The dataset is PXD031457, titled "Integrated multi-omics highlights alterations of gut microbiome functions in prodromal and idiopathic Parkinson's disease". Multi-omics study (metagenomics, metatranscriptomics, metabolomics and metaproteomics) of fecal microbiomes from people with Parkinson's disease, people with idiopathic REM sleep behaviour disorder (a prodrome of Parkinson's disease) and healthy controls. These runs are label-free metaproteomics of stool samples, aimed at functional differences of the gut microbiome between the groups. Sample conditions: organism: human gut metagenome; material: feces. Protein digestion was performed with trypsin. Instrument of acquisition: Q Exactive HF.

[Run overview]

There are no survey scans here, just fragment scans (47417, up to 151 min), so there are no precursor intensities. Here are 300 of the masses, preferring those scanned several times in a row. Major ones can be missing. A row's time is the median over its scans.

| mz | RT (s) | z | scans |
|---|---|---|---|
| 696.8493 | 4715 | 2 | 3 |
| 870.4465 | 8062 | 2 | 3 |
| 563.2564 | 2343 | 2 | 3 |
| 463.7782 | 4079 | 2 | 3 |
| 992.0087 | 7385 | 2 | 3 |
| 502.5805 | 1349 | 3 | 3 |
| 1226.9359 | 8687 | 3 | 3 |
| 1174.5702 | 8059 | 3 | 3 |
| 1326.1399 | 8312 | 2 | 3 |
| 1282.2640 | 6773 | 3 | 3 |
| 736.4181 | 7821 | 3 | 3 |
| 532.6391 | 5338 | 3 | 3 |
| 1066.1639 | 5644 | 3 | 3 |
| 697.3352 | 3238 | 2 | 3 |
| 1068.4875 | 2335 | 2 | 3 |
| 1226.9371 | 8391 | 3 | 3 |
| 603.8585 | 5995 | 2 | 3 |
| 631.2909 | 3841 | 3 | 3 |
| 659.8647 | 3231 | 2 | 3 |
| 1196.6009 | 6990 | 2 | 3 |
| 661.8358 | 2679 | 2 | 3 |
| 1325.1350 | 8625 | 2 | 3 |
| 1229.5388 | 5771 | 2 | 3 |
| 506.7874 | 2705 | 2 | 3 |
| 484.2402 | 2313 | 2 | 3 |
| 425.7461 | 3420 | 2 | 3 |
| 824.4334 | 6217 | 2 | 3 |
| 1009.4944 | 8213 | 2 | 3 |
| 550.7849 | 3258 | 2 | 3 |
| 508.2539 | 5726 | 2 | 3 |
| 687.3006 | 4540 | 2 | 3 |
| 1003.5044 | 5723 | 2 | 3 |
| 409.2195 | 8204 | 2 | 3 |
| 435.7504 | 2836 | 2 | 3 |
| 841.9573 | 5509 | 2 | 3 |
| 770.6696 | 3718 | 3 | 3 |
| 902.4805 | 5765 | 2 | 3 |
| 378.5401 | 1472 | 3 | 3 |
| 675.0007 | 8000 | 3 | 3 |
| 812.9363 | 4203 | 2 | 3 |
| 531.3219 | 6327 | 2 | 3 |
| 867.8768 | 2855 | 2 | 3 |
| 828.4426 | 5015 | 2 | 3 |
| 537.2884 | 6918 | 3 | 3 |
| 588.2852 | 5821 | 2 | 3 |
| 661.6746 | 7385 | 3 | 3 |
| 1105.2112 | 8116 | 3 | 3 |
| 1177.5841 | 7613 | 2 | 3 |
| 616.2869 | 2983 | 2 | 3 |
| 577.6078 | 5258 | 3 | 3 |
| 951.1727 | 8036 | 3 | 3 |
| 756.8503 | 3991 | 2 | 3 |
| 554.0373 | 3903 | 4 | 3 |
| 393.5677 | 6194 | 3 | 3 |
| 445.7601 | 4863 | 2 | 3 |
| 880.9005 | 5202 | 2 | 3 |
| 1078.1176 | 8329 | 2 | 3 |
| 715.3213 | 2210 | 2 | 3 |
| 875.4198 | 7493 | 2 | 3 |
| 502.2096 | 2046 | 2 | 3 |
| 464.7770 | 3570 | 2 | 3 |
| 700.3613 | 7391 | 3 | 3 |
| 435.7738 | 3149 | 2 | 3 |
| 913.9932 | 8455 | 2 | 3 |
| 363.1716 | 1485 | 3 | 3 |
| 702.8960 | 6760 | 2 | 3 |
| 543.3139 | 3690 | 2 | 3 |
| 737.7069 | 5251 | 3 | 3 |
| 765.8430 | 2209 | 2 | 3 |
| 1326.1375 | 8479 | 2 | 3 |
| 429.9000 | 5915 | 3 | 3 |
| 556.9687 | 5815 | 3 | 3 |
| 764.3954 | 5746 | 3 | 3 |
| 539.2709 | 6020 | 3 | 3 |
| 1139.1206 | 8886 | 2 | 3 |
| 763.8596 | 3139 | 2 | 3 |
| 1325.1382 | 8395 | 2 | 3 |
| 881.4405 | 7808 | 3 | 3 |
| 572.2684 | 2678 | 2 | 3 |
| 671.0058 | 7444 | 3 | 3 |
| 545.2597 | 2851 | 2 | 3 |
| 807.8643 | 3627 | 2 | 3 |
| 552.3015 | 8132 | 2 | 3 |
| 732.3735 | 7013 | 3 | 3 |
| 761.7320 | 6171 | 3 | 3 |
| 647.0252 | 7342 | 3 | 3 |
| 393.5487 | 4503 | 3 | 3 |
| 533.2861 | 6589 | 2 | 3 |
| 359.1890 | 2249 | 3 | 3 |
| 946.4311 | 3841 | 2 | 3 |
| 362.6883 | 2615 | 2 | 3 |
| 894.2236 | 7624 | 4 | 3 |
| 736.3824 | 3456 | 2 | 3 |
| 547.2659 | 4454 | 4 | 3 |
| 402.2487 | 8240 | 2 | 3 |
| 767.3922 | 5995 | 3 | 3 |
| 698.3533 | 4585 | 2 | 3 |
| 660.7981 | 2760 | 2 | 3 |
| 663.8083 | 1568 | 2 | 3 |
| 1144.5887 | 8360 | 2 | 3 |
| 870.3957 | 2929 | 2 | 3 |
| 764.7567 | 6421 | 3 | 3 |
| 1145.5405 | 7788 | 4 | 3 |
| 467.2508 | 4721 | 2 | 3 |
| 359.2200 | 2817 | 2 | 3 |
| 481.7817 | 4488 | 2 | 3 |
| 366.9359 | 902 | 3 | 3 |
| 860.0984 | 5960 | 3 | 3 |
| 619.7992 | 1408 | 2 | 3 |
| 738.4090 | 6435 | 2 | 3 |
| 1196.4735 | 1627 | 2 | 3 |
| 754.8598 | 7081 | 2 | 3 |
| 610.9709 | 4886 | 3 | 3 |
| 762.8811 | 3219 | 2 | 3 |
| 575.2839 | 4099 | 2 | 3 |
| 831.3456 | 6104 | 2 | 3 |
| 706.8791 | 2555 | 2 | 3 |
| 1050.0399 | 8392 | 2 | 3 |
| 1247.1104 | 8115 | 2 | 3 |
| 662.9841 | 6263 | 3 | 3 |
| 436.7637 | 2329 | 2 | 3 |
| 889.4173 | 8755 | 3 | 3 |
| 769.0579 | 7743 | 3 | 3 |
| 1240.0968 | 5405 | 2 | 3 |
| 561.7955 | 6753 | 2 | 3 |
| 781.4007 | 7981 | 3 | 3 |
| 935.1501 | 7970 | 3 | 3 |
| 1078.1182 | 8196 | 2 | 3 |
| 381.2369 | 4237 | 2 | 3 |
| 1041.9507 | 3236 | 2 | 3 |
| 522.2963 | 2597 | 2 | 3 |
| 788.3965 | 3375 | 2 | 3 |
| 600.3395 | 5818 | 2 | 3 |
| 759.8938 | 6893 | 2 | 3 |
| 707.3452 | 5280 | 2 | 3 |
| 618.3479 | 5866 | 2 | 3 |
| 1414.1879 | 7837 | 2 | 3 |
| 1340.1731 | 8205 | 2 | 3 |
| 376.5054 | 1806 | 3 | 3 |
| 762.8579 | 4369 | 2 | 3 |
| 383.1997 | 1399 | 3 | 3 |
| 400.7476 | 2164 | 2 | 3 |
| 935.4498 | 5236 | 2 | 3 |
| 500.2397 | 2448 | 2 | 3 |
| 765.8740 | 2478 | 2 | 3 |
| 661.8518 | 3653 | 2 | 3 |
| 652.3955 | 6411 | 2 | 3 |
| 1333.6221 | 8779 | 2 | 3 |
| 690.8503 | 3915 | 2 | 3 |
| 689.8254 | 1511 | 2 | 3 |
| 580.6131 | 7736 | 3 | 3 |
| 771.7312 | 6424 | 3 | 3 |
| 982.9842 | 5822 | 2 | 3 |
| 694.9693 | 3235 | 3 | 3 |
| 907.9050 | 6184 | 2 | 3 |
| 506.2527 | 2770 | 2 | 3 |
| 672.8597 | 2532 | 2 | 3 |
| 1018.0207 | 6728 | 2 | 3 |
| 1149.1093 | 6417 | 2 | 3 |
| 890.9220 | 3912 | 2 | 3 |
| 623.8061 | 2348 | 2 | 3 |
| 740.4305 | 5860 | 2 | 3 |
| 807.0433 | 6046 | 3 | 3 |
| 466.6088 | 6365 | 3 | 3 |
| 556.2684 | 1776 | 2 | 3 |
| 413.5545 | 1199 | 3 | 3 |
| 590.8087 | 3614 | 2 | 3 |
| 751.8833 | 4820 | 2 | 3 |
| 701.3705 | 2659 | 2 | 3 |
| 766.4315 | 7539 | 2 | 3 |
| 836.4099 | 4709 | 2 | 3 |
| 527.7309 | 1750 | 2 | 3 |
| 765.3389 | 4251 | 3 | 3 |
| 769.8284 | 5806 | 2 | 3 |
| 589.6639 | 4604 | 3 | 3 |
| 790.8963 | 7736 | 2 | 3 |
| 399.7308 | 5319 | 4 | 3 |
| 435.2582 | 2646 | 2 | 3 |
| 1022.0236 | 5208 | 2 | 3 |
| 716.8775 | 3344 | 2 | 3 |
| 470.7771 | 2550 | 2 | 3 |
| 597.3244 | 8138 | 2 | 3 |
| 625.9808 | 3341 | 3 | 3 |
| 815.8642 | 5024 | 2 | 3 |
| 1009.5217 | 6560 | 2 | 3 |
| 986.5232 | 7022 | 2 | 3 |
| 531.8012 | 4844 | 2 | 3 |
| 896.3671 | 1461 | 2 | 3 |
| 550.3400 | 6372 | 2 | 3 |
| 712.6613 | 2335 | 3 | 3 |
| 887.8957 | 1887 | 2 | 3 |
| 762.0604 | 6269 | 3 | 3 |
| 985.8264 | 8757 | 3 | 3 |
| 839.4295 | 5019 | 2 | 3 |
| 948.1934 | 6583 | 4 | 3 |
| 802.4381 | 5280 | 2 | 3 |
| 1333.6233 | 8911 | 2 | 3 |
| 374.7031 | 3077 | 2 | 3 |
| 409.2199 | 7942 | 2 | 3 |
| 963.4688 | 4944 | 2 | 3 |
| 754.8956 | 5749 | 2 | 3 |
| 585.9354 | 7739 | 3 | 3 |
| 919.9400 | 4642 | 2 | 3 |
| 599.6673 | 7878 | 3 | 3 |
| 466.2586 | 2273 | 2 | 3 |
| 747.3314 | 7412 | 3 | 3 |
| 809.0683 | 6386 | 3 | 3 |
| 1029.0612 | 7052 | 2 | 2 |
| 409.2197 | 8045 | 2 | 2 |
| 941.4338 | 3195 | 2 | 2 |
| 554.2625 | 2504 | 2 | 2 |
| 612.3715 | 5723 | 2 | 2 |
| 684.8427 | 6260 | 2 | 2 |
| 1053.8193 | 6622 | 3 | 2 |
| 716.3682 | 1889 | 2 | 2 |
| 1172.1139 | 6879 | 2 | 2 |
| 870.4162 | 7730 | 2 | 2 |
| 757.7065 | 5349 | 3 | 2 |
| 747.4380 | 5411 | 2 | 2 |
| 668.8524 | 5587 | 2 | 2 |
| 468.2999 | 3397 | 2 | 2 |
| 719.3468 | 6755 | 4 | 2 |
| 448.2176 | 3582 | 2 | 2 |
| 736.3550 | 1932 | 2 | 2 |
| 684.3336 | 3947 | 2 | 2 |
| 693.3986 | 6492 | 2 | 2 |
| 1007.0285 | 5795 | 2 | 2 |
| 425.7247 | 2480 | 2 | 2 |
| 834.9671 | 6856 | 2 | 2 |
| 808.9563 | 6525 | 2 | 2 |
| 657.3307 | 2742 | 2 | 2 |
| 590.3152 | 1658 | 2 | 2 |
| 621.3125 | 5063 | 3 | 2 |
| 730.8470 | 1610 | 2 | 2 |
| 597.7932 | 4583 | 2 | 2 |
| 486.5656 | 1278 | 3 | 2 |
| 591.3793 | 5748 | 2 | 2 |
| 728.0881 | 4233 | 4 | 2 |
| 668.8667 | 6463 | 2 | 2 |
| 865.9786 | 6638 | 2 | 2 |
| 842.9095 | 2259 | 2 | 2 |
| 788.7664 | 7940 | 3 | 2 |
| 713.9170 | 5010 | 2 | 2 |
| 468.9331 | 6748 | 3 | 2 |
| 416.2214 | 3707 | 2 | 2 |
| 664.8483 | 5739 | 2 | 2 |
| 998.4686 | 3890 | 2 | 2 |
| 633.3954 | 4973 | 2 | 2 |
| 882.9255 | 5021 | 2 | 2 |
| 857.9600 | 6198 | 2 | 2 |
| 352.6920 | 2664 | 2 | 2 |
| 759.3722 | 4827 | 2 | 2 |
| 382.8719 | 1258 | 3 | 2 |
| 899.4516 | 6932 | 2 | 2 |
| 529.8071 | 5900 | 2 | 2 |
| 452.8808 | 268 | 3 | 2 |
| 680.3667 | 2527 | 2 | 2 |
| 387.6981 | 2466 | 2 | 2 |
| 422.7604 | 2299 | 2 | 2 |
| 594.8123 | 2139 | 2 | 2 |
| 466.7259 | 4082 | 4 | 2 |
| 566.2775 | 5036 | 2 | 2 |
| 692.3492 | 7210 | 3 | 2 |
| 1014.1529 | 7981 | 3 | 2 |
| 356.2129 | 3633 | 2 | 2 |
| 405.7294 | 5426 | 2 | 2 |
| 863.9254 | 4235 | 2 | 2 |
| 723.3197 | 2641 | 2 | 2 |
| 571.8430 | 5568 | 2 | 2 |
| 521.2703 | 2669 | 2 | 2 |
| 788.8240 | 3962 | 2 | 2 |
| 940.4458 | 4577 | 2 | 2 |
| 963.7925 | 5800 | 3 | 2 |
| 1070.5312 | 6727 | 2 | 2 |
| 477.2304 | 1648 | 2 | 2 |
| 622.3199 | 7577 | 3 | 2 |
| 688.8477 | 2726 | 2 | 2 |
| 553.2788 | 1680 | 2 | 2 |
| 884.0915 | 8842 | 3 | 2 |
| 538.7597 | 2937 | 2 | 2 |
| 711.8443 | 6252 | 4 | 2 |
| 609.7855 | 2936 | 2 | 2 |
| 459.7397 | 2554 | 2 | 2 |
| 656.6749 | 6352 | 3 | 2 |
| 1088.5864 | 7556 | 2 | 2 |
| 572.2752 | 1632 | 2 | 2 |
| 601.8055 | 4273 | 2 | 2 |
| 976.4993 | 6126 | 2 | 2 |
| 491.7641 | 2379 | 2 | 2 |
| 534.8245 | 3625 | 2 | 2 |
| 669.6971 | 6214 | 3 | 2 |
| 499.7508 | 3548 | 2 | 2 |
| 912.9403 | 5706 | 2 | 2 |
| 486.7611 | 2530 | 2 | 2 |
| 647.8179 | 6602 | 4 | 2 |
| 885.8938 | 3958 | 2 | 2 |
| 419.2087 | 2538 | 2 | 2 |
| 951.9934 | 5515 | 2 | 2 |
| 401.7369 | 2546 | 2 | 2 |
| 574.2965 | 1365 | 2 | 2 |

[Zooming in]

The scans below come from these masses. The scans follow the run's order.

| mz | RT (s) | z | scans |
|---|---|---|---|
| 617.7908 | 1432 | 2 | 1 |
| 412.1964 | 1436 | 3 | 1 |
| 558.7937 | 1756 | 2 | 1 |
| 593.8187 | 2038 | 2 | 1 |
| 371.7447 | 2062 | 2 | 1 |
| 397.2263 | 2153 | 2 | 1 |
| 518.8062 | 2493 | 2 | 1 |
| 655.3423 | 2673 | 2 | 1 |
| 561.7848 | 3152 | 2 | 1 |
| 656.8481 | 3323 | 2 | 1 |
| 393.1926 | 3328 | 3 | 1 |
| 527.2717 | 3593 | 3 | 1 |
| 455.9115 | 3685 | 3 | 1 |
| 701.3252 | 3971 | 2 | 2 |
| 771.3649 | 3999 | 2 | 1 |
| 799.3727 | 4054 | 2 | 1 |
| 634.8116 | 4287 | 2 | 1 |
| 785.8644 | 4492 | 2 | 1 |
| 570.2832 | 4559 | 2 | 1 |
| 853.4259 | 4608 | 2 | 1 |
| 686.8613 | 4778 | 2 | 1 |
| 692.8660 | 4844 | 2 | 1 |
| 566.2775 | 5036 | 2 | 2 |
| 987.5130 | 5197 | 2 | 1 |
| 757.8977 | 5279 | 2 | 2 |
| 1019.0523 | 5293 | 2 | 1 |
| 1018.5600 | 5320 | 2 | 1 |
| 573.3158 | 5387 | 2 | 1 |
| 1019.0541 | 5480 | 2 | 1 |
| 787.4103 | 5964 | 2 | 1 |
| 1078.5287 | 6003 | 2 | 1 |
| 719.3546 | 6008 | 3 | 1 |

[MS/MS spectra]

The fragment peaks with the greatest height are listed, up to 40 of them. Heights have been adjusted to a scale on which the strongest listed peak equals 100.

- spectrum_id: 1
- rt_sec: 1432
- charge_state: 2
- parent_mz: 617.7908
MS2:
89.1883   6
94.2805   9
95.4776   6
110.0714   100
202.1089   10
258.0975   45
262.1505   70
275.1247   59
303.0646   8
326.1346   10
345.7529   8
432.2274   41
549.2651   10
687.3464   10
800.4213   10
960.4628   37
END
Rank 1: HHC(cam)INPVDSR (99%)
Peak assignments: {"imm. H": 110.0714, "y2": 262.1505, "b2": 275.1247, "y9^2": 549.2651, "y6": 687.3464, "y7": 800.4213, "y8": 960.4628}

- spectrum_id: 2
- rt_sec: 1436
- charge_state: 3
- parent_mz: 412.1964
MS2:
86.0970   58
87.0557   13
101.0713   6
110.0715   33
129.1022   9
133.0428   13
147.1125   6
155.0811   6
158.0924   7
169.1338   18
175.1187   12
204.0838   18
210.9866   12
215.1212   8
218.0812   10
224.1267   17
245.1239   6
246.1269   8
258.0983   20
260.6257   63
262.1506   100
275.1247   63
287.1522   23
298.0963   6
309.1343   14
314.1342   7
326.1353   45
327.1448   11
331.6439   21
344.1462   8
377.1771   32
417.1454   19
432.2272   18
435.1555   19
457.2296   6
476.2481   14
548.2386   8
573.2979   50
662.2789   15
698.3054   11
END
Rank 1: HHC(cam)INPVDSR (99%)
Peak assignments: {"imm. L/I": 86.0970, "imm. N": 87.0557, "imm. H": 110.0715, "imm. C(cam)": 133.0428, "y1-NH3": 158.0924, "y1": 175.1187, "b3^2": 218.0812, "y2-NH3": 245.1239, "y2": 262.1506, "b2": 275.1247, "y5^2": 287.1522, "internal-HC(cam)": 298.0963, "b5^2": 331.6439, "y3": 377.1771, "b3-H2O": 417.1454, "b3": 435.1555, "y4": 476.2481, "b4": 548.2386, "y5": 573.2979, "b5": 662.2789}

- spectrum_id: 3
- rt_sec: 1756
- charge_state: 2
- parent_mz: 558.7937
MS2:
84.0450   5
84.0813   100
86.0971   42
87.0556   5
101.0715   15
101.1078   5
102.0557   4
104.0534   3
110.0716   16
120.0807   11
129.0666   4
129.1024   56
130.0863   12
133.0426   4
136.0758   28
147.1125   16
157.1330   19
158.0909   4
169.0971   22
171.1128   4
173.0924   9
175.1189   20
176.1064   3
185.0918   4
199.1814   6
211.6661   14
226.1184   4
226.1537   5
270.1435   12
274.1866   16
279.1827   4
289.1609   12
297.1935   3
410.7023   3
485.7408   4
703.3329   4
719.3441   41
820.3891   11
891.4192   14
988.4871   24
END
Rank 1: KPATPGFENR (99%)
Peak assignments: {"imm. E-H2O": 84.0450, "imm. K-NH3": 84.0813, "imm. N": 87.0556, "a1": 101.1078, "imm. E": 102.0557, "imm. F": 120.0807, "y1-NH3": 158.0909, "y1": 175.1189, "b2": 226.1537, "internal-PAT": 270.1435, "b3-H2O": 279.1827, "y2": 289.1609, "b3": 297.1935, "y7^2": 410.7023, "y9-H2O^2": 485.7408, "y6": 719.3441, "y7": 820.3891, "y8": 891.4192, "y9": 988.4871}

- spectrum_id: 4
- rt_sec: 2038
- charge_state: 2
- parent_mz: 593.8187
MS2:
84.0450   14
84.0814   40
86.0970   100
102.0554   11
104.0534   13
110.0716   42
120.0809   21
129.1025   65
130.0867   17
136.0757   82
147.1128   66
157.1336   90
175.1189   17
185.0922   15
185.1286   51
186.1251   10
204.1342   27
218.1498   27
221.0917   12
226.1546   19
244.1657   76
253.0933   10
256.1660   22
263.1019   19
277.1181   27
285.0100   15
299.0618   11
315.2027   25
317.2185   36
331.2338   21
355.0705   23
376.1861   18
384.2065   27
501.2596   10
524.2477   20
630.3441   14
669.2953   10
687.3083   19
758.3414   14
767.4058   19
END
Rank 1: AIAYHDTVAPK isolated at M+1 (99%)
Peak assignments: {"imm. K-NH3": 84.0814, "imm. L/I": 86.0970, "imm. H": 110.0716, "y1-H2O": 129.1025, "y1-NH3": 130.0867, "imm. Y": 136.0757, "y1": 147.1128, "a2": 157.1336, "b2": 185.1286, "y2-H2O": 226.1546, "y2": 244.1657, "internal-HD": 253.0933, "b3": 256.1660, "y3": 315.2027, "y7^2": 384.2065, "y9^2": 501.2596, "y6": 630.3441, "y7": 767.4058}

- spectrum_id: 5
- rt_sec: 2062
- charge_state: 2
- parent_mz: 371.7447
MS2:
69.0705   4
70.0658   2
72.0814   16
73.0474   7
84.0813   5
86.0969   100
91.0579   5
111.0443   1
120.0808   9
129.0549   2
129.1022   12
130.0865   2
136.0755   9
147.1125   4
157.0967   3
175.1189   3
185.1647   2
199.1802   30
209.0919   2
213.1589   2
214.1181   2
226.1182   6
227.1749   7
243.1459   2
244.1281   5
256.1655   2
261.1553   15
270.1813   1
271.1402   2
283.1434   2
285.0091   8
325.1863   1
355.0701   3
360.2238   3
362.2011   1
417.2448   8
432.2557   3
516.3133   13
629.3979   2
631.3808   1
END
Rank 1: LLALANK (20%); else IIVVGGGK (20%); else ILVVGGGK (20%); else other (40%)
Peak assignments under the best match: {"imm. K-NH3": 84.0813, "imm. L/I": 86.0969, "y1-H2O": 129.1022, "y1-NH3": 130.0865, "y1": 147.1125, "a2": 199.1802, "b2": 227.1749, "y2-H2O": 243.1459, "y2-NH3": 244.1281, "internal-ALA": 256.1655, "y2": 261.1553, "y5": 516.3133, "y6": 629.3979}

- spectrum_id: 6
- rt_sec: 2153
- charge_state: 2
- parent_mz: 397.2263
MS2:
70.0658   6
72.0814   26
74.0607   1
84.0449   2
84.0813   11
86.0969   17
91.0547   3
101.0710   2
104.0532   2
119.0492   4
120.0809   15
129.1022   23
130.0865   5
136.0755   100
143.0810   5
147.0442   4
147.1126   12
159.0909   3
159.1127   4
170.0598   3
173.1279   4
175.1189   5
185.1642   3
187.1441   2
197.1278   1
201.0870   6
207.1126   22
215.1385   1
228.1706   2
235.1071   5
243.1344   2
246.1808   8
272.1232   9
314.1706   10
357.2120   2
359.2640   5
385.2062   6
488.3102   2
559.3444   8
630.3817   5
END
Rank 1: YAAELVK (99%)
Peak assignments: {"imm. V": 72.0814, "imm. E-H2O": 84.0449, "imm. K-NH3": 84.0813, "imm. L/I": 86.0969, "y1-H2O": 129.1022, "y1-NH3": 130.0865, "imm. Y": 136.0755, "internal-AA": 143.0810, "y1": 147.1126, "internal-AE": 201.0870, "a2": 207.1126, "internal-EL-CO": 215.1385, "y2-H2O": 228.1706, "b2": 235.1071, "internal-EL": 243.1344, "y2": 246.1808, "internal-AAE": 272.1232, "internal-AEL": 314.1706, "y3": 359.2640, "internal-AAEL": 385.2062, "y4": 488.3102, "y5": 559.3444, "y6": 630.3817}

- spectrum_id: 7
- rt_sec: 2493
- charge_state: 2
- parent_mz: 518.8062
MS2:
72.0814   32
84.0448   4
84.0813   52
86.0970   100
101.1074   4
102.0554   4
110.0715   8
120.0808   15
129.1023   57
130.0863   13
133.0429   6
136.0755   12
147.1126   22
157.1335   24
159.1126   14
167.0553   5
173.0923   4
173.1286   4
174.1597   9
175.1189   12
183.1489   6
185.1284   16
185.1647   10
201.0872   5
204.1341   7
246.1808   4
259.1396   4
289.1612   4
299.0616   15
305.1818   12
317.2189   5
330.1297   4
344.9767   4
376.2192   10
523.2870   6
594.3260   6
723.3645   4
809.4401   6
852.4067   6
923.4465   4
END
Rank 1: KVESYLAVK (99%)
Peak assignments: {"imm. V": 72.0814, "imm. E-H2O": 84.0448, "imm. K-NH3": 84.0813, "imm. L/I": 86.0970, "a1": 101.1074, "imm. E": 102.0554, "y1-H2O": 129.1023, "y1-NH3": 130.0863, "imm. Y": 136.0755, "y1": 147.1126, "y2": 246.1808, "y3": 317.2189, "y7": 809.4401}

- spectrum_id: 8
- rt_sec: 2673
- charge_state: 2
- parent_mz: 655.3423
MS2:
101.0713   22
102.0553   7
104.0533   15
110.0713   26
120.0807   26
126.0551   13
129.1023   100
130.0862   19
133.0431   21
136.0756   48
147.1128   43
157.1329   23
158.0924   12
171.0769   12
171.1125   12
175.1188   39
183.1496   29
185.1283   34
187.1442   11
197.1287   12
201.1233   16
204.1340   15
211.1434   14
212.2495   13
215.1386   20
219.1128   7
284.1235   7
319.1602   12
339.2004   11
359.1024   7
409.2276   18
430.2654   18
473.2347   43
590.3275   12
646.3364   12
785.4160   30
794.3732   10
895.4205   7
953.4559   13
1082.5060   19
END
Rank 1: KVETFDGSISAR (90%)
Peak assignments: {"imm. E": 102.0553, "imm. F": 120.0807, "y1-NH3": 158.0924, "y1": 175.1188, "b2-NH3": 211.1434, "b3-H2O": 339.2004, "y6": 590.3275, "prec-H2O^2": 646.3364, "y9": 953.4559, "y10": 1082.5060}

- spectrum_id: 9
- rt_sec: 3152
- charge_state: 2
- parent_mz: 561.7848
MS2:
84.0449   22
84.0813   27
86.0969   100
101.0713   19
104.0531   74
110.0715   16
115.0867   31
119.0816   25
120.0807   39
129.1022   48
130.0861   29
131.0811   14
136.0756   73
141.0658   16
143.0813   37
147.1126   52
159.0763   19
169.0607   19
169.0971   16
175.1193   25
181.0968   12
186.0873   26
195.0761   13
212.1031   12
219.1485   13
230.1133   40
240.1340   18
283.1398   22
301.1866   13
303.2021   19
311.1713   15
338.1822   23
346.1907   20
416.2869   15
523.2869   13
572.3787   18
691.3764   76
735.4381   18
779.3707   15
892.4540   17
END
Rank 1: AATGMPAAASFK (90%)
Peak assignments: {"imm. K-NH3": 84.0813, "imm. M": 104.0531, "a2": 115.0867, "imm. F": 120.0807, "y1-H2O": 129.1022, "y1-NH3": 130.0861, "b2": 143.0813, "y1": 147.1126, "internal-ATG-H2O": 212.1031, "internal-ATG": 230.1133, "internal-PAA": 240.1340, "b4-H2O": 283.1398, "internal-PAAA": 311.1713, "y7^2": 346.1907, "y5": 523.2869, "y7": 691.3764}

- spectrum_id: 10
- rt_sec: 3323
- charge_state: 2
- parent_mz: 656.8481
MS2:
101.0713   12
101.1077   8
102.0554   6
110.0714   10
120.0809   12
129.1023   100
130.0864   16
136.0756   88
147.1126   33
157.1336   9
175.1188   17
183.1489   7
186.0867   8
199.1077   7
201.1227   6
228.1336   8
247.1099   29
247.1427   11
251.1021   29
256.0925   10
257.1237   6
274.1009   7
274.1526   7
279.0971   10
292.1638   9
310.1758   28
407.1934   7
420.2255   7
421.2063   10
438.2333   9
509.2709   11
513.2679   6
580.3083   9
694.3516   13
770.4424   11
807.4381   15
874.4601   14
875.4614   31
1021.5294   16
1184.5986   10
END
Rank 1: KYDVLNAAQYK (99%)
Peak assignments: {"imm. Q": 101.0713, "a1": 101.1077, "y1-H2O": 129.1023, "y1-NH3": 130.0864, "imm. Y": 136.0756, "y1": 147.1126, "internal-NA": 186.0867, "internal-LN": 228.1336, "internal-YD-CO": 251.1021, "internal-NAA": 257.1237, "b2-H2O": 274.1526, "internal-YD": 279.0971, "b2": 292.1638, "y2": 310.1758, "b3": 407.1934, "y3-H2O": 420.2255, "y3-NH3": 421.2063, "y3": 438.2333, "y4": 509.2709, "y5": 580.3083, "y6": 694.3516, "y7": 807.4381, "b8": 875.4614, "y9": 1021.5294, "y10": 1184.5986}

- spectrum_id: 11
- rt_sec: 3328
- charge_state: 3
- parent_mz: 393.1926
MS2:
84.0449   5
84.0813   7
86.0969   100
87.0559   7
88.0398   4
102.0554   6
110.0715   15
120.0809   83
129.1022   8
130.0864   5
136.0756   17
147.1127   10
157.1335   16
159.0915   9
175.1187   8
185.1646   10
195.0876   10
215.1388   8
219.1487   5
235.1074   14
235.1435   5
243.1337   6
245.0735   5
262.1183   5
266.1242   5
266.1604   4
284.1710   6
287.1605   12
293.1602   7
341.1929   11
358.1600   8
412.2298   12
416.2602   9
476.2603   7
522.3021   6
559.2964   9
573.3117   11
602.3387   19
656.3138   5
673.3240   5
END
Rank 1: IEDFNFAGHK (99%)
Peak assignments: {"imm. E-H2O": 84.0449, "imm. K-NH3": 84.0813, "imm. L/I": 86.0969, "imm. N": 87.0559, "imm. D": 88.0398, "imm. E": 102.0554, "imm. H": 110.0715, "imm. F": 120.0809, "y1-H2O": 129.1022, "y1-NH3": 130.0864, "y1": 147.1127, "internal-GH": 195.0876, "a2": 215.1388, "b2": 243.1337, "internal-FN": 262.1183, "internal-AGH": 266.1242, "y2-H2O": 266.1604, "y2": 284.1710, "y3": 341.1929, "b3": 358.1600, "y4": 412.2298, "y5": 559.2964, "y6-NH3": 656.3138}

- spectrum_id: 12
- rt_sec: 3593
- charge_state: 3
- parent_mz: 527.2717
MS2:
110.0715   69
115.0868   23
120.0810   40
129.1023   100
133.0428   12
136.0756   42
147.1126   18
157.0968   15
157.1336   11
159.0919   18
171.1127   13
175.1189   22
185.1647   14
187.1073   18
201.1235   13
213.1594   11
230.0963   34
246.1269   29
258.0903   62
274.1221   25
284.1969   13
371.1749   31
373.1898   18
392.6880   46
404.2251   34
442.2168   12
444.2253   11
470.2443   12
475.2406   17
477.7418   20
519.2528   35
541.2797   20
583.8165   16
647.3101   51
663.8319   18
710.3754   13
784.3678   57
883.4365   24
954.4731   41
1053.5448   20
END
Rank 1: none found

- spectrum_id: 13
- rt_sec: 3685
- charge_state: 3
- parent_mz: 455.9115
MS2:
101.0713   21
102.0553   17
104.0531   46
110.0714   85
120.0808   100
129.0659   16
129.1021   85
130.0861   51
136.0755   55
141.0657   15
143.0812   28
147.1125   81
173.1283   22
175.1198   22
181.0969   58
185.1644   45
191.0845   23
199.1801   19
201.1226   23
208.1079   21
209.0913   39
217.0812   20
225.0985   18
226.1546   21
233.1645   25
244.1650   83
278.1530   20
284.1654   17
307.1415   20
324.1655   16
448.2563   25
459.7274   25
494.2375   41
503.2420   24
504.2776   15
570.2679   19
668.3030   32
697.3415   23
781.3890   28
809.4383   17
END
Rank 1: QPLSMELHSVPK (90%)
Peak assignments: {"a1": 101.0713, "imm. E": 102.0553, "imm. M": 104.0531, "imm. H": 110.0714, "y1-H2O": 129.1021, "y1-NH3": 130.0861, "y1": 147.1125, "internal-LS-CO": 173.1283, "internal-LS": 201.1226, "b2-H2O": 208.1079, "b2-NH3": 209.0913, "internal-HS": 225.0985, "y2-H2O": 226.1546, "y2": 244.1650, "y5^2": 284.1654, "internal-HSV": 324.1655, "b8-H2O^2": 459.7274, "b9-H2O^2": 503.2420, "b6-H2O": 668.3030, "b7-H2O": 781.3890, "y7": 809.4383}

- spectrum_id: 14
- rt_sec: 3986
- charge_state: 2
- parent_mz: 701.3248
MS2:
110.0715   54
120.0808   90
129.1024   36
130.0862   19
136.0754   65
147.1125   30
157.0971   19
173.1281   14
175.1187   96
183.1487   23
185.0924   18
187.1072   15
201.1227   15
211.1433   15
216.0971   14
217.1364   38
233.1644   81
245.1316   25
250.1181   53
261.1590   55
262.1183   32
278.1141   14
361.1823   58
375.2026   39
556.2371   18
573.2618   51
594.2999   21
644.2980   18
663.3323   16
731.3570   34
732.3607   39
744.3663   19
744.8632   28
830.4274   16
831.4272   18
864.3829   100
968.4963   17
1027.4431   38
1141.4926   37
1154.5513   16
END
Rank 1: LFNYYGAPDADR (99%)
Peak assignments: {"imm. F": 120.0808, "imm. Y": 136.0754, "y1": 175.1187, "a2": 233.1644, "internal-NY-CO": 250.1181, "b2": 261.1590, "internal-FN": 262.1183, "internal-NY": 278.1141, "y3": 361.1823, "b3": 375.2026, "y5-NH3": 556.2371, "y5": 573.2618, "y6": 644.2980, "y8": 864.3829, "y9": 1027.4431, "y10": 1141.4926}

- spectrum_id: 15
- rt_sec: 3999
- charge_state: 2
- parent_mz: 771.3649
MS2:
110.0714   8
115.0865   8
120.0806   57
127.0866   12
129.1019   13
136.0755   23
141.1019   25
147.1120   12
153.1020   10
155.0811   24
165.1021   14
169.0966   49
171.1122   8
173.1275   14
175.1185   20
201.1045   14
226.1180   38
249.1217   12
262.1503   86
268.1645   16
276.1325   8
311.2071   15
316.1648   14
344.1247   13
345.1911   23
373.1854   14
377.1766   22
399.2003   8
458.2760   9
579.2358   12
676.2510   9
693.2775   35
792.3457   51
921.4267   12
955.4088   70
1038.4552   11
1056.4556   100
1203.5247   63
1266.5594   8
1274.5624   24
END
Rank 1: IGPAFTYVNSDDSR (99%)
Peak assignments: {"imm. F": 120.0806, "internal-GP-CO": 127.0866, "imm. Y": 136.0755, "internal-PA-CO": 141.1019, "b2-H2O": 153.1020, "internal-GP": 155.0811, "internal-PA": 169.0966, "b2": 171.1122, "y1": 175.1185, "internal-GPA": 226.1180, "internal-FT": 249.1217, "y2": 262.1503, "b3": 268.1645, "internal-PAF": 316.1648, "internal-GPAF": 373.1854, "y3": 377.1766, "y5": 579.2358, "y6-NH3": 676.2510, "y6": 693.2775, "y7": 792.3457, "y8": 955.4088, "y9-H2O": 1038.4552, "y9": 1056.4556, "y10": 1203.5247, "y11": 1274.5624}

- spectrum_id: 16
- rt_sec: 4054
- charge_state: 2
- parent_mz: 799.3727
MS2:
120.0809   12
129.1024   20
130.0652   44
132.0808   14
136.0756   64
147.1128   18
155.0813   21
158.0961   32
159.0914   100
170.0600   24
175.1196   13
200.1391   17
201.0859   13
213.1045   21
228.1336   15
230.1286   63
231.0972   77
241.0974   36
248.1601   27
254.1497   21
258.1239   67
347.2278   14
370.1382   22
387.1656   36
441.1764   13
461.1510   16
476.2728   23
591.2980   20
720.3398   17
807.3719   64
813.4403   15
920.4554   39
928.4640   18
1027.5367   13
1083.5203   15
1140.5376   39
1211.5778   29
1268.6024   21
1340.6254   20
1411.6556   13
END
Rank 1: WAEAGYISEDEVTK (99%)
Peak assignments: {"y1-H2O": 129.1024, "imm. Y": 136.0756, "y1": 147.1128, "imm. W": 159.0914, "internal-AE": 201.0859, "a2": 230.1286, "y2": 248.1601, "b2": 258.1239, "y3": 347.2278, "b3": 387.1656, "internal-SEDE": 461.1510, "y4": 476.2728, "y5": 591.2980, "y6": 720.3398, "y7": 807.3719, "y8": 920.4554, "y9": 1083.5203, "y10": 1140.5376, "y11": 1211.5778, "y12": 1340.6254, "y13": 1411.6556}

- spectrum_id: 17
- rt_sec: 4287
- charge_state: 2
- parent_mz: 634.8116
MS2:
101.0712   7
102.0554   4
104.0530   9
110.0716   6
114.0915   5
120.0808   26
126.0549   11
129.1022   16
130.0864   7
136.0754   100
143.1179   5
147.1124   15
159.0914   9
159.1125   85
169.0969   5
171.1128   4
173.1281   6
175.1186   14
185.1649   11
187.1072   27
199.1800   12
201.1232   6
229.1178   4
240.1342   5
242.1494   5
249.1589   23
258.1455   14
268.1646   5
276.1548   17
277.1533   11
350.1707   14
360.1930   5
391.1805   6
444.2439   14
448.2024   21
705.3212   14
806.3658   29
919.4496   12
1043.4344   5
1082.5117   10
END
Rank 1: SVYLTAWGDEK (99%)
Peak assignments: {"imm. E": 102.0554, "y1-H2O": 129.1022, "y1-NH3": 130.0864, "imm. Y": 136.0754, "y1": 147.1124, "imm. W": 159.0914, "a2": 159.1125, "b2-H2O": 169.0969, "b2": 187.1072, "internal-YL-CO": 249.1589, "y2-H2O": 258.1455, "y2": 276.1548, "internal-YL": 277.1533, "b3": 350.1707, "y3": 391.1805, "y4": 448.2024, "y6": 705.3212, "y7": 806.3658, "y8": 919.4496, "y9": 1082.5117}

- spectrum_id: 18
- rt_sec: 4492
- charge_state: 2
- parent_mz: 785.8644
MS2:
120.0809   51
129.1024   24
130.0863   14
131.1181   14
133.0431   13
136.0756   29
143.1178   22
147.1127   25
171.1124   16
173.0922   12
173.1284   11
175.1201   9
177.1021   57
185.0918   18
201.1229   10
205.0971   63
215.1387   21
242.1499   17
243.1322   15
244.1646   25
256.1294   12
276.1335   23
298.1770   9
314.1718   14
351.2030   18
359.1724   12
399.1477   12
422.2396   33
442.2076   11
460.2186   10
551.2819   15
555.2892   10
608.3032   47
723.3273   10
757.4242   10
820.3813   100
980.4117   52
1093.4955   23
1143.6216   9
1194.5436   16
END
Rank 1: GFATTLC(cam)PDGEAGFK (99%)
Peak assignments: {"imm. F": 120.0809, "y1-H2O": 129.1024, "y1-NH3": 130.0863, "imm. C(cam)": 133.0431, "y1": 147.1127, "internal-AT": 173.0922, "a2": 177.1021, "b2": 205.0971, "internal-TL": 215.1387, "b3": 276.1335, "y3": 351.2030, "b4-H2O": 359.1724, "internal-PDGE": 399.1477, "y4": 422.2396, "b5-H2O": 460.2186, "y5": 551.2819, "y6": 608.3032, "y7": 723.3273, "y8": 820.3813, "y9": 980.4117, "y10": 1093.4955, "y11": 1194.5436}

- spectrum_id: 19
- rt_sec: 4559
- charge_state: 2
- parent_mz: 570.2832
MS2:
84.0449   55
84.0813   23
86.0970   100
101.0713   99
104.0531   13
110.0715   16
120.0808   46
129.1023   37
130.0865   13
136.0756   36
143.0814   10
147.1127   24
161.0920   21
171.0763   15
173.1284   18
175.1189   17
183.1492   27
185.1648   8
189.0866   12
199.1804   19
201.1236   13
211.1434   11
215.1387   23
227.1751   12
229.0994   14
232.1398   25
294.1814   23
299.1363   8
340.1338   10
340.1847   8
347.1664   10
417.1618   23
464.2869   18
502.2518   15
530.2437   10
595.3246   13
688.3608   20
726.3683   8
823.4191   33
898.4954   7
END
Rank 1: TSQPMMGIFK (99%)
Peak assignments: {"imm. Q-NH3": 84.0449, "imm. K-NH3": 84.0813, "imm. L/I": 86.0970, "imm. Q": 101.0713, "imm. M": 104.0531, "imm. F": 120.0808, "y1-H2O": 129.1023, "y1-NH3": 130.0865, "y1": 147.1127, "a2": 161.0920, "b2-H2O": 171.0763, "b2": 189.0866, "y2": 294.1814, "b3-H2O": 299.1363, "internal-PMMG": 417.1618, "y4": 464.2869, "internal-PMMGI": 530.2437, "y5": 595.3246, "y6": 726.3683, "y7": 823.4191}

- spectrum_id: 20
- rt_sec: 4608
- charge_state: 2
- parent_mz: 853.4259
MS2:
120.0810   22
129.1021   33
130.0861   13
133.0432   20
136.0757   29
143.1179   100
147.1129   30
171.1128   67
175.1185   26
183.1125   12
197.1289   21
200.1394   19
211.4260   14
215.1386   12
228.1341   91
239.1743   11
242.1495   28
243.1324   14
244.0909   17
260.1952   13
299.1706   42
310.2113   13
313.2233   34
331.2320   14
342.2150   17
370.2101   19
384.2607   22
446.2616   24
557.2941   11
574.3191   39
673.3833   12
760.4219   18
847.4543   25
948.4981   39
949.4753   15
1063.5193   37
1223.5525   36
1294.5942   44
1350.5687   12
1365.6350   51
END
Rank 1: GIGIAAC(cam)DTSSVQDALK (99%)
Peak assignments: {"y1-H2O": 129.1021, "y1-NH3": 130.0861, "imm. C(cam)": 133.0432, "a2": 143.1179, "y1": 147.1129, "b2": 171.1128, "a3": 200.1394, "b3": 228.1341, "internal-GIA": 242.1495, "internal-QD": 244.0909, "y2": 260.1952, "y3-H2O": 313.2233, "y3": 331.2320, "y4": 446.2616, "y5-NH3": 557.2941, "y5": 574.3191, "y6": 673.3833, "y7": 760.4219, "y8": 847.4543, "y9": 948.4981, "y10": 1063.5193, "y11": 1223.5525, "y12": 1294.5942, "y13": 1365.6350}

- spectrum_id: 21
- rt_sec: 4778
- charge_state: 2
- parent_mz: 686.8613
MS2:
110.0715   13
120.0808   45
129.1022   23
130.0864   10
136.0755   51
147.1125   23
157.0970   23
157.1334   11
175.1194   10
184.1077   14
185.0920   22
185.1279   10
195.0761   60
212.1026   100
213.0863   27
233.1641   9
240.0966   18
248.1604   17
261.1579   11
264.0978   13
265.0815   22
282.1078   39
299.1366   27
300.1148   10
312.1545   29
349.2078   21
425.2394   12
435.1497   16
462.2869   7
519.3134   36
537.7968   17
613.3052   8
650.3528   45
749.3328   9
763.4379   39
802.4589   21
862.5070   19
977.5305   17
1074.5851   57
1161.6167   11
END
Rank 1: NPSPDVIMGLTTK (99%)
Peak assignments: {"y1-H2O": 129.1022, "y1-NH3": 130.0864, "y1": 147.1125, "internal-PS-CO": 157.0970, "a2": 184.1077, "internal-PS": 185.0920, "b2-NH3": 195.0761, "b2": 212.1026, "internal-PD": 213.0863, "y2": 248.1604, "b3-NH3": 282.1078, "b3": 299.1366, "internal-PDV": 312.1545, "y3": 349.2078, "internal-PDVI": 425.2394, "y4": 462.2869, "y5": 519.3134, "y10^2": 537.7968, "internal-PDVIMG": 613.3052, "y6": 650.3528, "y7": 763.4379, "y8": 862.5070, "y9": 977.5305, "y10": 1074.5851, "y11": 1161.6167}

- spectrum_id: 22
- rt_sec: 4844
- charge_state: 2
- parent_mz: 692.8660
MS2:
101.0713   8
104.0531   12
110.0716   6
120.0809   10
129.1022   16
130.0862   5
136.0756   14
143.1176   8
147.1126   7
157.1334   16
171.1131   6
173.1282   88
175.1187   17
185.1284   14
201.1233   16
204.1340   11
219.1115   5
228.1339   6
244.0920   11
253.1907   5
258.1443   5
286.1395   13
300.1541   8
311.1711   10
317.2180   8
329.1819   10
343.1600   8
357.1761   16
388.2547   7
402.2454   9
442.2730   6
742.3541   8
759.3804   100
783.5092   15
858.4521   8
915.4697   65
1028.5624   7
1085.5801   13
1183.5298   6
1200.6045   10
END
Rank 1: IADGIGVPMENLR (99%)
Peak assignments: {"imm. M": 104.0531, "internal-GI-CO": 143.1176, "a2": 157.1334, "internal-GI": 171.1131, "y1": 175.1187, "b2": 185.1284, "internal-NL": 228.1339, "internal-EN": 244.0920, "internal-DGI": 286.1395, "b3": 300.1541, "a4": 329.1819, "internal-DGIG": 343.1600, "b4": 357.1761, "y3": 402.2454, "y6-NH3": 742.3541, "y6": 759.3804, "y7": 858.4521, "y8": 915.4697, "y9": 1028.5624, "y10": 1085.5801, "y11": 1200.6045}

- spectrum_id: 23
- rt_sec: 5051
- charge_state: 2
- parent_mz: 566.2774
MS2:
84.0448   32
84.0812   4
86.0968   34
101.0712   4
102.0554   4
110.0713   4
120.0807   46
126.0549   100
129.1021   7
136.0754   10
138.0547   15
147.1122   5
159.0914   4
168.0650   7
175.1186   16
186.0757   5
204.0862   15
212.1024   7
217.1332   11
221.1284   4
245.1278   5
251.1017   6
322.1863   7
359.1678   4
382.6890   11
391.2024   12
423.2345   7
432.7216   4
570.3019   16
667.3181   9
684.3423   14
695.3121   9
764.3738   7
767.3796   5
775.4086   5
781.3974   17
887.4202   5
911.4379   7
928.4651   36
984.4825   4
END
Rank 1: not identified

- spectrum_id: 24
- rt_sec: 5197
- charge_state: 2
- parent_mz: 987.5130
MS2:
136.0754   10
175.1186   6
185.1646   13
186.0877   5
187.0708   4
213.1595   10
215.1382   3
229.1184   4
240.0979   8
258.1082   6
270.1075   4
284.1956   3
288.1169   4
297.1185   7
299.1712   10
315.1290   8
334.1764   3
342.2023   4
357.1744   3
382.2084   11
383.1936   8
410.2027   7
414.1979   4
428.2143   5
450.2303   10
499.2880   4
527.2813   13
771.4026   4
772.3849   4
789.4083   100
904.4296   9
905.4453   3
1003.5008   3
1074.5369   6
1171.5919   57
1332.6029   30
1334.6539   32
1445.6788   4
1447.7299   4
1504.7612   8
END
Rank 1: IVEQGIYPAVDPLESTSR (99%)
Peak assignments: {"imm. Y": 136.0754, "y1": 175.1186, "a2": 185.1646, "internal-QG": 186.0877, "b2": 213.1595, "internal-VE": 229.1184, "internal-EQ-H2O": 240.0979, "internal-EQ": 258.1082, "internal-EQG-H2O": 297.1185, "internal-QGI": 299.1712, "internal-EQG": 315.1290, "internal-GIY": 334.1764, "b3": 342.2023, "internal-VEQ": 357.1744, "internal-PAVD": 383.1936, "internal-VEQG": 414.1979, "internal-EQGI": 428.2143, "y4": 450.2303, "a5": 499.2880, "b5": 527.2813, "y7-H2O": 771.4026, "y7-NH3": 772.3849, "y7": 789.4083, "y8": 904.4296, "y9": 1003.5008, "y10": 1074.5369, "y11": 1171.5919, "y12": 1334.6539, "y13": 1447.7299, "y14": 1504.7612}

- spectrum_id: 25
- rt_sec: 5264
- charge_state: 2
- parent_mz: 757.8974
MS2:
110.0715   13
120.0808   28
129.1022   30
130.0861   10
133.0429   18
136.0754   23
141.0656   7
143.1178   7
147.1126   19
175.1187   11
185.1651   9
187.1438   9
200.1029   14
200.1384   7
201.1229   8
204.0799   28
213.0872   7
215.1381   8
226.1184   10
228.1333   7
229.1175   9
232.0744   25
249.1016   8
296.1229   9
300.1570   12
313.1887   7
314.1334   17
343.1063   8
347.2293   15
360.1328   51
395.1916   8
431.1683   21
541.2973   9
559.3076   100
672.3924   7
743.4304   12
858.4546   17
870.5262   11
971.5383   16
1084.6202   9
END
Rank 1: C(cam)AQALIDAIPESVK (99%)
Peak assignments: {"y1-H2O": 129.1022, "y1-NH3": 130.0861, "a1": 133.0429, "y1": 147.1126, "internal-AQ": 200.1029, "internal-ID-CO": 201.1229, "a2": 204.0799, "internal-ID": 229.1175, "b2": 232.0744, "internal-PES-H2O": 296.1229, "internal-IDA": 300.1570, "internal-QAL": 313.1887, "internal-PES": 314.1334, "b3-NH3": 343.1063, "b3": 360.1328, "b4": 431.1683, "y5-H2O": 541.2973, "y5": 559.3076, "y6": 672.3924, "y7": 743.4304, "y8": 858.4546, "y9": 971.5383, "y10": 1084.6202}

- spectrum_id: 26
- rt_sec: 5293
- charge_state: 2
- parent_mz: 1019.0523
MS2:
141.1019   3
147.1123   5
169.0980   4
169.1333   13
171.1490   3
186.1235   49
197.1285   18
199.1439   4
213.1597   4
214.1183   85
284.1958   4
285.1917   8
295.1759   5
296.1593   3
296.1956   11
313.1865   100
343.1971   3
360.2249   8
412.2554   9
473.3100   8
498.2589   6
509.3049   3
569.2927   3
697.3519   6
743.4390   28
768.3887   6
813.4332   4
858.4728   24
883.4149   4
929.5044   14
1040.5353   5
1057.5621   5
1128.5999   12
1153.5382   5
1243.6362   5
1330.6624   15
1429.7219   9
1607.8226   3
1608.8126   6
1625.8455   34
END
Rank 1: NVVVPVVSDAQAN(deam)GNVLNVK (99%)
Peak assignments: {"y1": 147.1123, "internal-VP-CO": 169.1333, "internal-VV-CO": 171.1490, "a2": 186.1235, "internal-VP": 197.1285, "internal-VV": 199.1439, "internal-VL": 213.1597, "b2": 214.1183, "a3": 285.1917, "b3-H2O": 295.1759, "b3-NH3": 296.1593, "internal-VVP": 296.1956, "b3": 313.1865, "y3-NH3": 343.1971, "y3": 360.2249, "b4": 412.2554, "y4": 473.3100, "internal-PVVSD": 498.2589, "b5": 509.3049, "internal-PVVSDA": 569.2927, "y7": 743.4390, "y16^2": 813.4332, "y8": 858.4728, "y9": 929.5044, "y10-NH3": 1040.5353, "y10": 1057.5621, "y11": 1128.5999, "y12": 1243.6362, "y13": 1330.6624, "y14": 1429.7219, "y16-H2O": 1607.8226, "y16-NH3": 1608.8126, "y16": 1625.8455}

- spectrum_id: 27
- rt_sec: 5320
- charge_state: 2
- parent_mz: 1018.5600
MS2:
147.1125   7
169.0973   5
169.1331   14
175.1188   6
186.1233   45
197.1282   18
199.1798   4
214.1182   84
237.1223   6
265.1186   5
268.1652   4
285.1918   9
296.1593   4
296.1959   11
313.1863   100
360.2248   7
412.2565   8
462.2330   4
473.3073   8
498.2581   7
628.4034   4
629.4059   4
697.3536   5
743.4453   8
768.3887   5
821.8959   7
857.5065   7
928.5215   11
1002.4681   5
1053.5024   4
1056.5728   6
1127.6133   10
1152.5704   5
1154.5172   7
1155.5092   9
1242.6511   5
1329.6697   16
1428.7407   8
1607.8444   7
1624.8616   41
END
Compared with scan 26, this peptide measures about 0.98 Da lighter. The peaks in common include that scan's b2, b3, b4, y1, y3, y4 and y7. Shifted by that mass: scan 26's y9 to 928.5215, y10 to 1056.5728, y11 to 1127.6133, y12 to 1242.6511, y13 to 1329.6697.
Rank 1: NVVVPVVSDAQANGNVLNVK (99%)
Peak assignments: {"y1": 147.1125, "internal-VP-CO": 169.1331, "a2": 186.1233, "internal-VP": 197.1282, "b2": 214.1182, "a3": 285.1918, "b3-NH3": 296.1593, "internal-VVP": 296.1959, "b3": 313.1863, "y3": 360.2248, "b4": 412.2565, "y4": 473.3073, "internal-PVVSD": 498.2581, "y7": 743.4453, "y9": 928.5215, "y10": 1056.5728, "y11": 1127.6133, "y12": 1242.6511, "y13": 1329.6697, "y14": 1428.7407, "y16-NH3": 1607.8444, "y16": 1624.8616}

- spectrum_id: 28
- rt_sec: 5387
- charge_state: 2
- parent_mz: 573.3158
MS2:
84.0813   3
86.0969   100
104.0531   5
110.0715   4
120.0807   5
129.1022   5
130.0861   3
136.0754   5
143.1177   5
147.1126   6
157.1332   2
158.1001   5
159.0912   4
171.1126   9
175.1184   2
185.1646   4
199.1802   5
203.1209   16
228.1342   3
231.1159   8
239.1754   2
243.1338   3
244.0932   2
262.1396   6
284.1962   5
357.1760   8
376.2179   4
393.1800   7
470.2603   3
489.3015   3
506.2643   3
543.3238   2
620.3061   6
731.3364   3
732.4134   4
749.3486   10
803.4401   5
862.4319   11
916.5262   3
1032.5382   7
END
Rank 1: IGIIENLMDK (99%)
Peak assignments: {"imm. K-NH3": 84.0813, "imm. L/I": 86.0969, "imm. M": 104.0531, "y1-H2O": 129.1022, "y1-NH3": 130.0861, "a2": 143.1177, "y1": 147.1126, "b2": 171.1126, "internal-NL": 228.1342, "internal-IE": 243.1338, "internal-EN": 244.0932, "y2": 262.1396, "b3": 284.1962, "internal-IEN": 357.1760, "y3": 393.1800, "internal-IIEN": 470.2603, "y4": 506.2643, "y5": 620.3061, "y6-H2O": 731.3364, "y6": 749.3486, "y7": 862.4319, "y9": 1032.5382}

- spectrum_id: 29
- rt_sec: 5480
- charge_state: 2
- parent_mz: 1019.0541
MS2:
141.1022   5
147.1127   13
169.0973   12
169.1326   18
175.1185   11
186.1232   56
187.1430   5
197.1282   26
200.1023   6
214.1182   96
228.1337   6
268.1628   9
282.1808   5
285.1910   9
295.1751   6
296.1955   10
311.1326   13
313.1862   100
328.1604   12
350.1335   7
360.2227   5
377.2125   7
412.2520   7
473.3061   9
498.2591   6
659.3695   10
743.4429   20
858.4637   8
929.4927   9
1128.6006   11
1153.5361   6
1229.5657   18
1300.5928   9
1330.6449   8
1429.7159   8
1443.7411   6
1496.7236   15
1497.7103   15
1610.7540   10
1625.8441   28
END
Same precursor as scan 26, but 3 min later. The peaks in common include scan 26's y4, y7, y8, y9, y11, y13, y14 and y16.
Rank 1: NVVVPVVSDAQAN(deam)GNVLNVK (98%)
Peak assignments: {"y1": 147.1127, "internal-VP-CO": 169.1326, "a2": 186.1232, "internal-VP": 197.1282, "internal-AQ": 200.1023, "b2": 214.1182, "internal-LN": 228.1337, "a3": 285.1910, "b3-H2O": 295.1751, "internal-VVP": 296.1955, "b3": 313.1862, "y3": 360.2227, "b4": 412.2520, "y4": 473.3061, "y7": 743.4429, "y8": 858.4637, "y9": 929.4927, "y11": 1128.6006, "y13": 1330.6449, "y14": 1429.7159, "y16": 1625.8441}

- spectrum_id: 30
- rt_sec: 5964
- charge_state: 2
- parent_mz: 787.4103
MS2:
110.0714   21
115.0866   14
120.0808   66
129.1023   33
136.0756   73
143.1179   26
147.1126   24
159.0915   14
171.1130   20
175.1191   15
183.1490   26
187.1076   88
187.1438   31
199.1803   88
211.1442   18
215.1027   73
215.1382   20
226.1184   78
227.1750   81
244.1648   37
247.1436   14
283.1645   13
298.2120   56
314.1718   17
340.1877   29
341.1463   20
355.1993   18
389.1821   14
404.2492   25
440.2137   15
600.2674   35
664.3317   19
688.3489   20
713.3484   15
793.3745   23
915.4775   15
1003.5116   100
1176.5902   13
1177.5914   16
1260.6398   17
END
Rank 1: DVVSGLPIEMEIGSK (99%)
Peak assignments: {"y1-H2O": 129.1023, "y1": 147.1126, "a2": 187.1076, "b2": 215.1027, "b3": 314.1718, "internal-PIE": 340.1877, "internal-SGLP": 355.1993, "y4": 404.2492, "b5-H2O": 440.2137, "internal-PIEME": 600.2674, "y6": 664.3317, "internal-PIEMEI": 713.3484, "y7": 793.3745, "y9": 1003.5116, "y12": 1260.6398}

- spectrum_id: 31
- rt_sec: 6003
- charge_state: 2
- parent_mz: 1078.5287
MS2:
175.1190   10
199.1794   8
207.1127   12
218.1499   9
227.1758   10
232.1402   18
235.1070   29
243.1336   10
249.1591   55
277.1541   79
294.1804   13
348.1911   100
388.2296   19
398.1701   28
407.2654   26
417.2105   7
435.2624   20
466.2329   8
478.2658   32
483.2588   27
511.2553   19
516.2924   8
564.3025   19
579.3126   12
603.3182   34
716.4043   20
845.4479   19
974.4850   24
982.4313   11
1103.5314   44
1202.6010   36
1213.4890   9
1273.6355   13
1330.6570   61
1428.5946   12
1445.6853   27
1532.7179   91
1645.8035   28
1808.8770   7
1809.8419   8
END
Rank 1: IYAYISDGAVEEEISQGVGR (99%)
Peak assignments: {"y1": 175.1190, "internal-YA-CO": 207.1127, "y2": 232.1402, "internal-YA": 235.1070, "internal-EI": 243.1336, "a2": 249.1591, "b2": 277.1541, "b3": 348.1911, "y4": 388.2296, "internal-YAY": 398.1701, "a4": 483.2588, "b4": 511.2553, "y5": 516.2924, "y6": 603.3182, "y7": 716.4043, "y8": 845.4479, "y9": 974.4850, "y10": 1103.5314, "y11": 1202.6010, "y12": 1273.6355, "y13": 1330.6570, "y14": 1445.6853, "y15": 1532.7179, "y16": 1645.8035, "y17": 1808.8770}

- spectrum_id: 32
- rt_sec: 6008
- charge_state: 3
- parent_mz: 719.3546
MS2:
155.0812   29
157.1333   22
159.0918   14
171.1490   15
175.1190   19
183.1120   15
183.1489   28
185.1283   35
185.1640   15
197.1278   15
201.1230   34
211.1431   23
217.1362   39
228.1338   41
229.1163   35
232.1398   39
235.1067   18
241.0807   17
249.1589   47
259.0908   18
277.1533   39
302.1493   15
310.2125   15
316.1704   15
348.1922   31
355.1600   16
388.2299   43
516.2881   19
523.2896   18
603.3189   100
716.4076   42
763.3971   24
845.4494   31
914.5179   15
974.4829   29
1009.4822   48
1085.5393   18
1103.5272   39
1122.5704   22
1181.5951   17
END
Same neutral mass as scan 31, in a different charge state and at about the same time. Recurring here: scan 31's y2, y4, y5, y6, y7, y8, y9 and y10.
Rank 1: IYAYISDGAVEEEISQGVGR (99%)
Peak assignments: {"y1": 175.1190, "internal-IS-H2O": 183.1120, "internal-IS": 201.1230, "internal-GAV": 228.1338, "internal-VE": 229.1163, "y2": 232.1398, "internal-YA": 235.1067, "internal-EE-H2O": 241.0807, "a2": 249.1589, "internal-EE": 259.0908, "b2": 277.1533, "b3": 348.1922, "y4": 388.2299, "y5": 516.2881, "y6": 603.3189, "y7": 716.4076, "y8": 845.4494, "y9": 974.4829, "y10": 1103.5272}

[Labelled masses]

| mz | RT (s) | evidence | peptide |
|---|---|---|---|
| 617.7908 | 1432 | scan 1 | HHC(cam)INPVDSR |
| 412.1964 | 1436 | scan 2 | HHC(cam)INPVDSR |
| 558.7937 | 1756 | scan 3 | KPATPGFENR |
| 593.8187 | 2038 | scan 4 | AIAYHDTVAPK isolated at M+1 |
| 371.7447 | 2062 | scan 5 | LLALANK (only a guess) |
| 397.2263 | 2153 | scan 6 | YAAELVK |
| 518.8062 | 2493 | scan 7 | KVESYLAVK |
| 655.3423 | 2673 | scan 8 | KVETFDGSISAR |
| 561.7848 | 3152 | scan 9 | AATGMPAAASFK |
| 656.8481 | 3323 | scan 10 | KYDVLNAAQYK |
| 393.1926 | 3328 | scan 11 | IEDFNFAGHK |
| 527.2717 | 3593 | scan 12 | not assigned |
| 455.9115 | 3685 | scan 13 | QPLSMELHSVPK |
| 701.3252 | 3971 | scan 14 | LFNYYGAPDADR |
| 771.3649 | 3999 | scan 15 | IGPAFTYVNSDDSR |
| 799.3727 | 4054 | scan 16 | WAEAGYISEDEVTK |
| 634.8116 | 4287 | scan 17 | SVYLTAWGDEK |
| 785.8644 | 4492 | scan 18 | GFATTLC(cam)PDGEAGFK |
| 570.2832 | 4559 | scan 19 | TSQPMMGIFK |
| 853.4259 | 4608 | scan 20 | GIGIAAC(cam)DTSSVQDALK |
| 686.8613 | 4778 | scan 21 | NPSPDVIMGLTTK |
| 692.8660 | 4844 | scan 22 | IADGIGVPMENLR |
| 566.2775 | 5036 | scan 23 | not assigned |
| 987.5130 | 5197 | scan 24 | IVEQGIYPAVDPLESTSR |
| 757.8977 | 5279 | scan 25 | C(cam)AQALIDAIPESVK |
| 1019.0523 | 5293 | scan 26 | NVVVPVVSDAQAN(deam)GNVLNVK |
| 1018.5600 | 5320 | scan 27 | NVVVPVVSDAQANGNVLNVK |
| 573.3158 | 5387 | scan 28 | IGIIENLMDK |
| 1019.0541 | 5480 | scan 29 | NVVVPVVSDAQAN(deam)GNVLNVK |
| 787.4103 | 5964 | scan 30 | DVVSGLPIEMEIGSK |
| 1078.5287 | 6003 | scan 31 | IYAYISDGAVEEEISQGVGR |
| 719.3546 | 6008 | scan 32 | IYAYISDGAVEEEISQGVGR |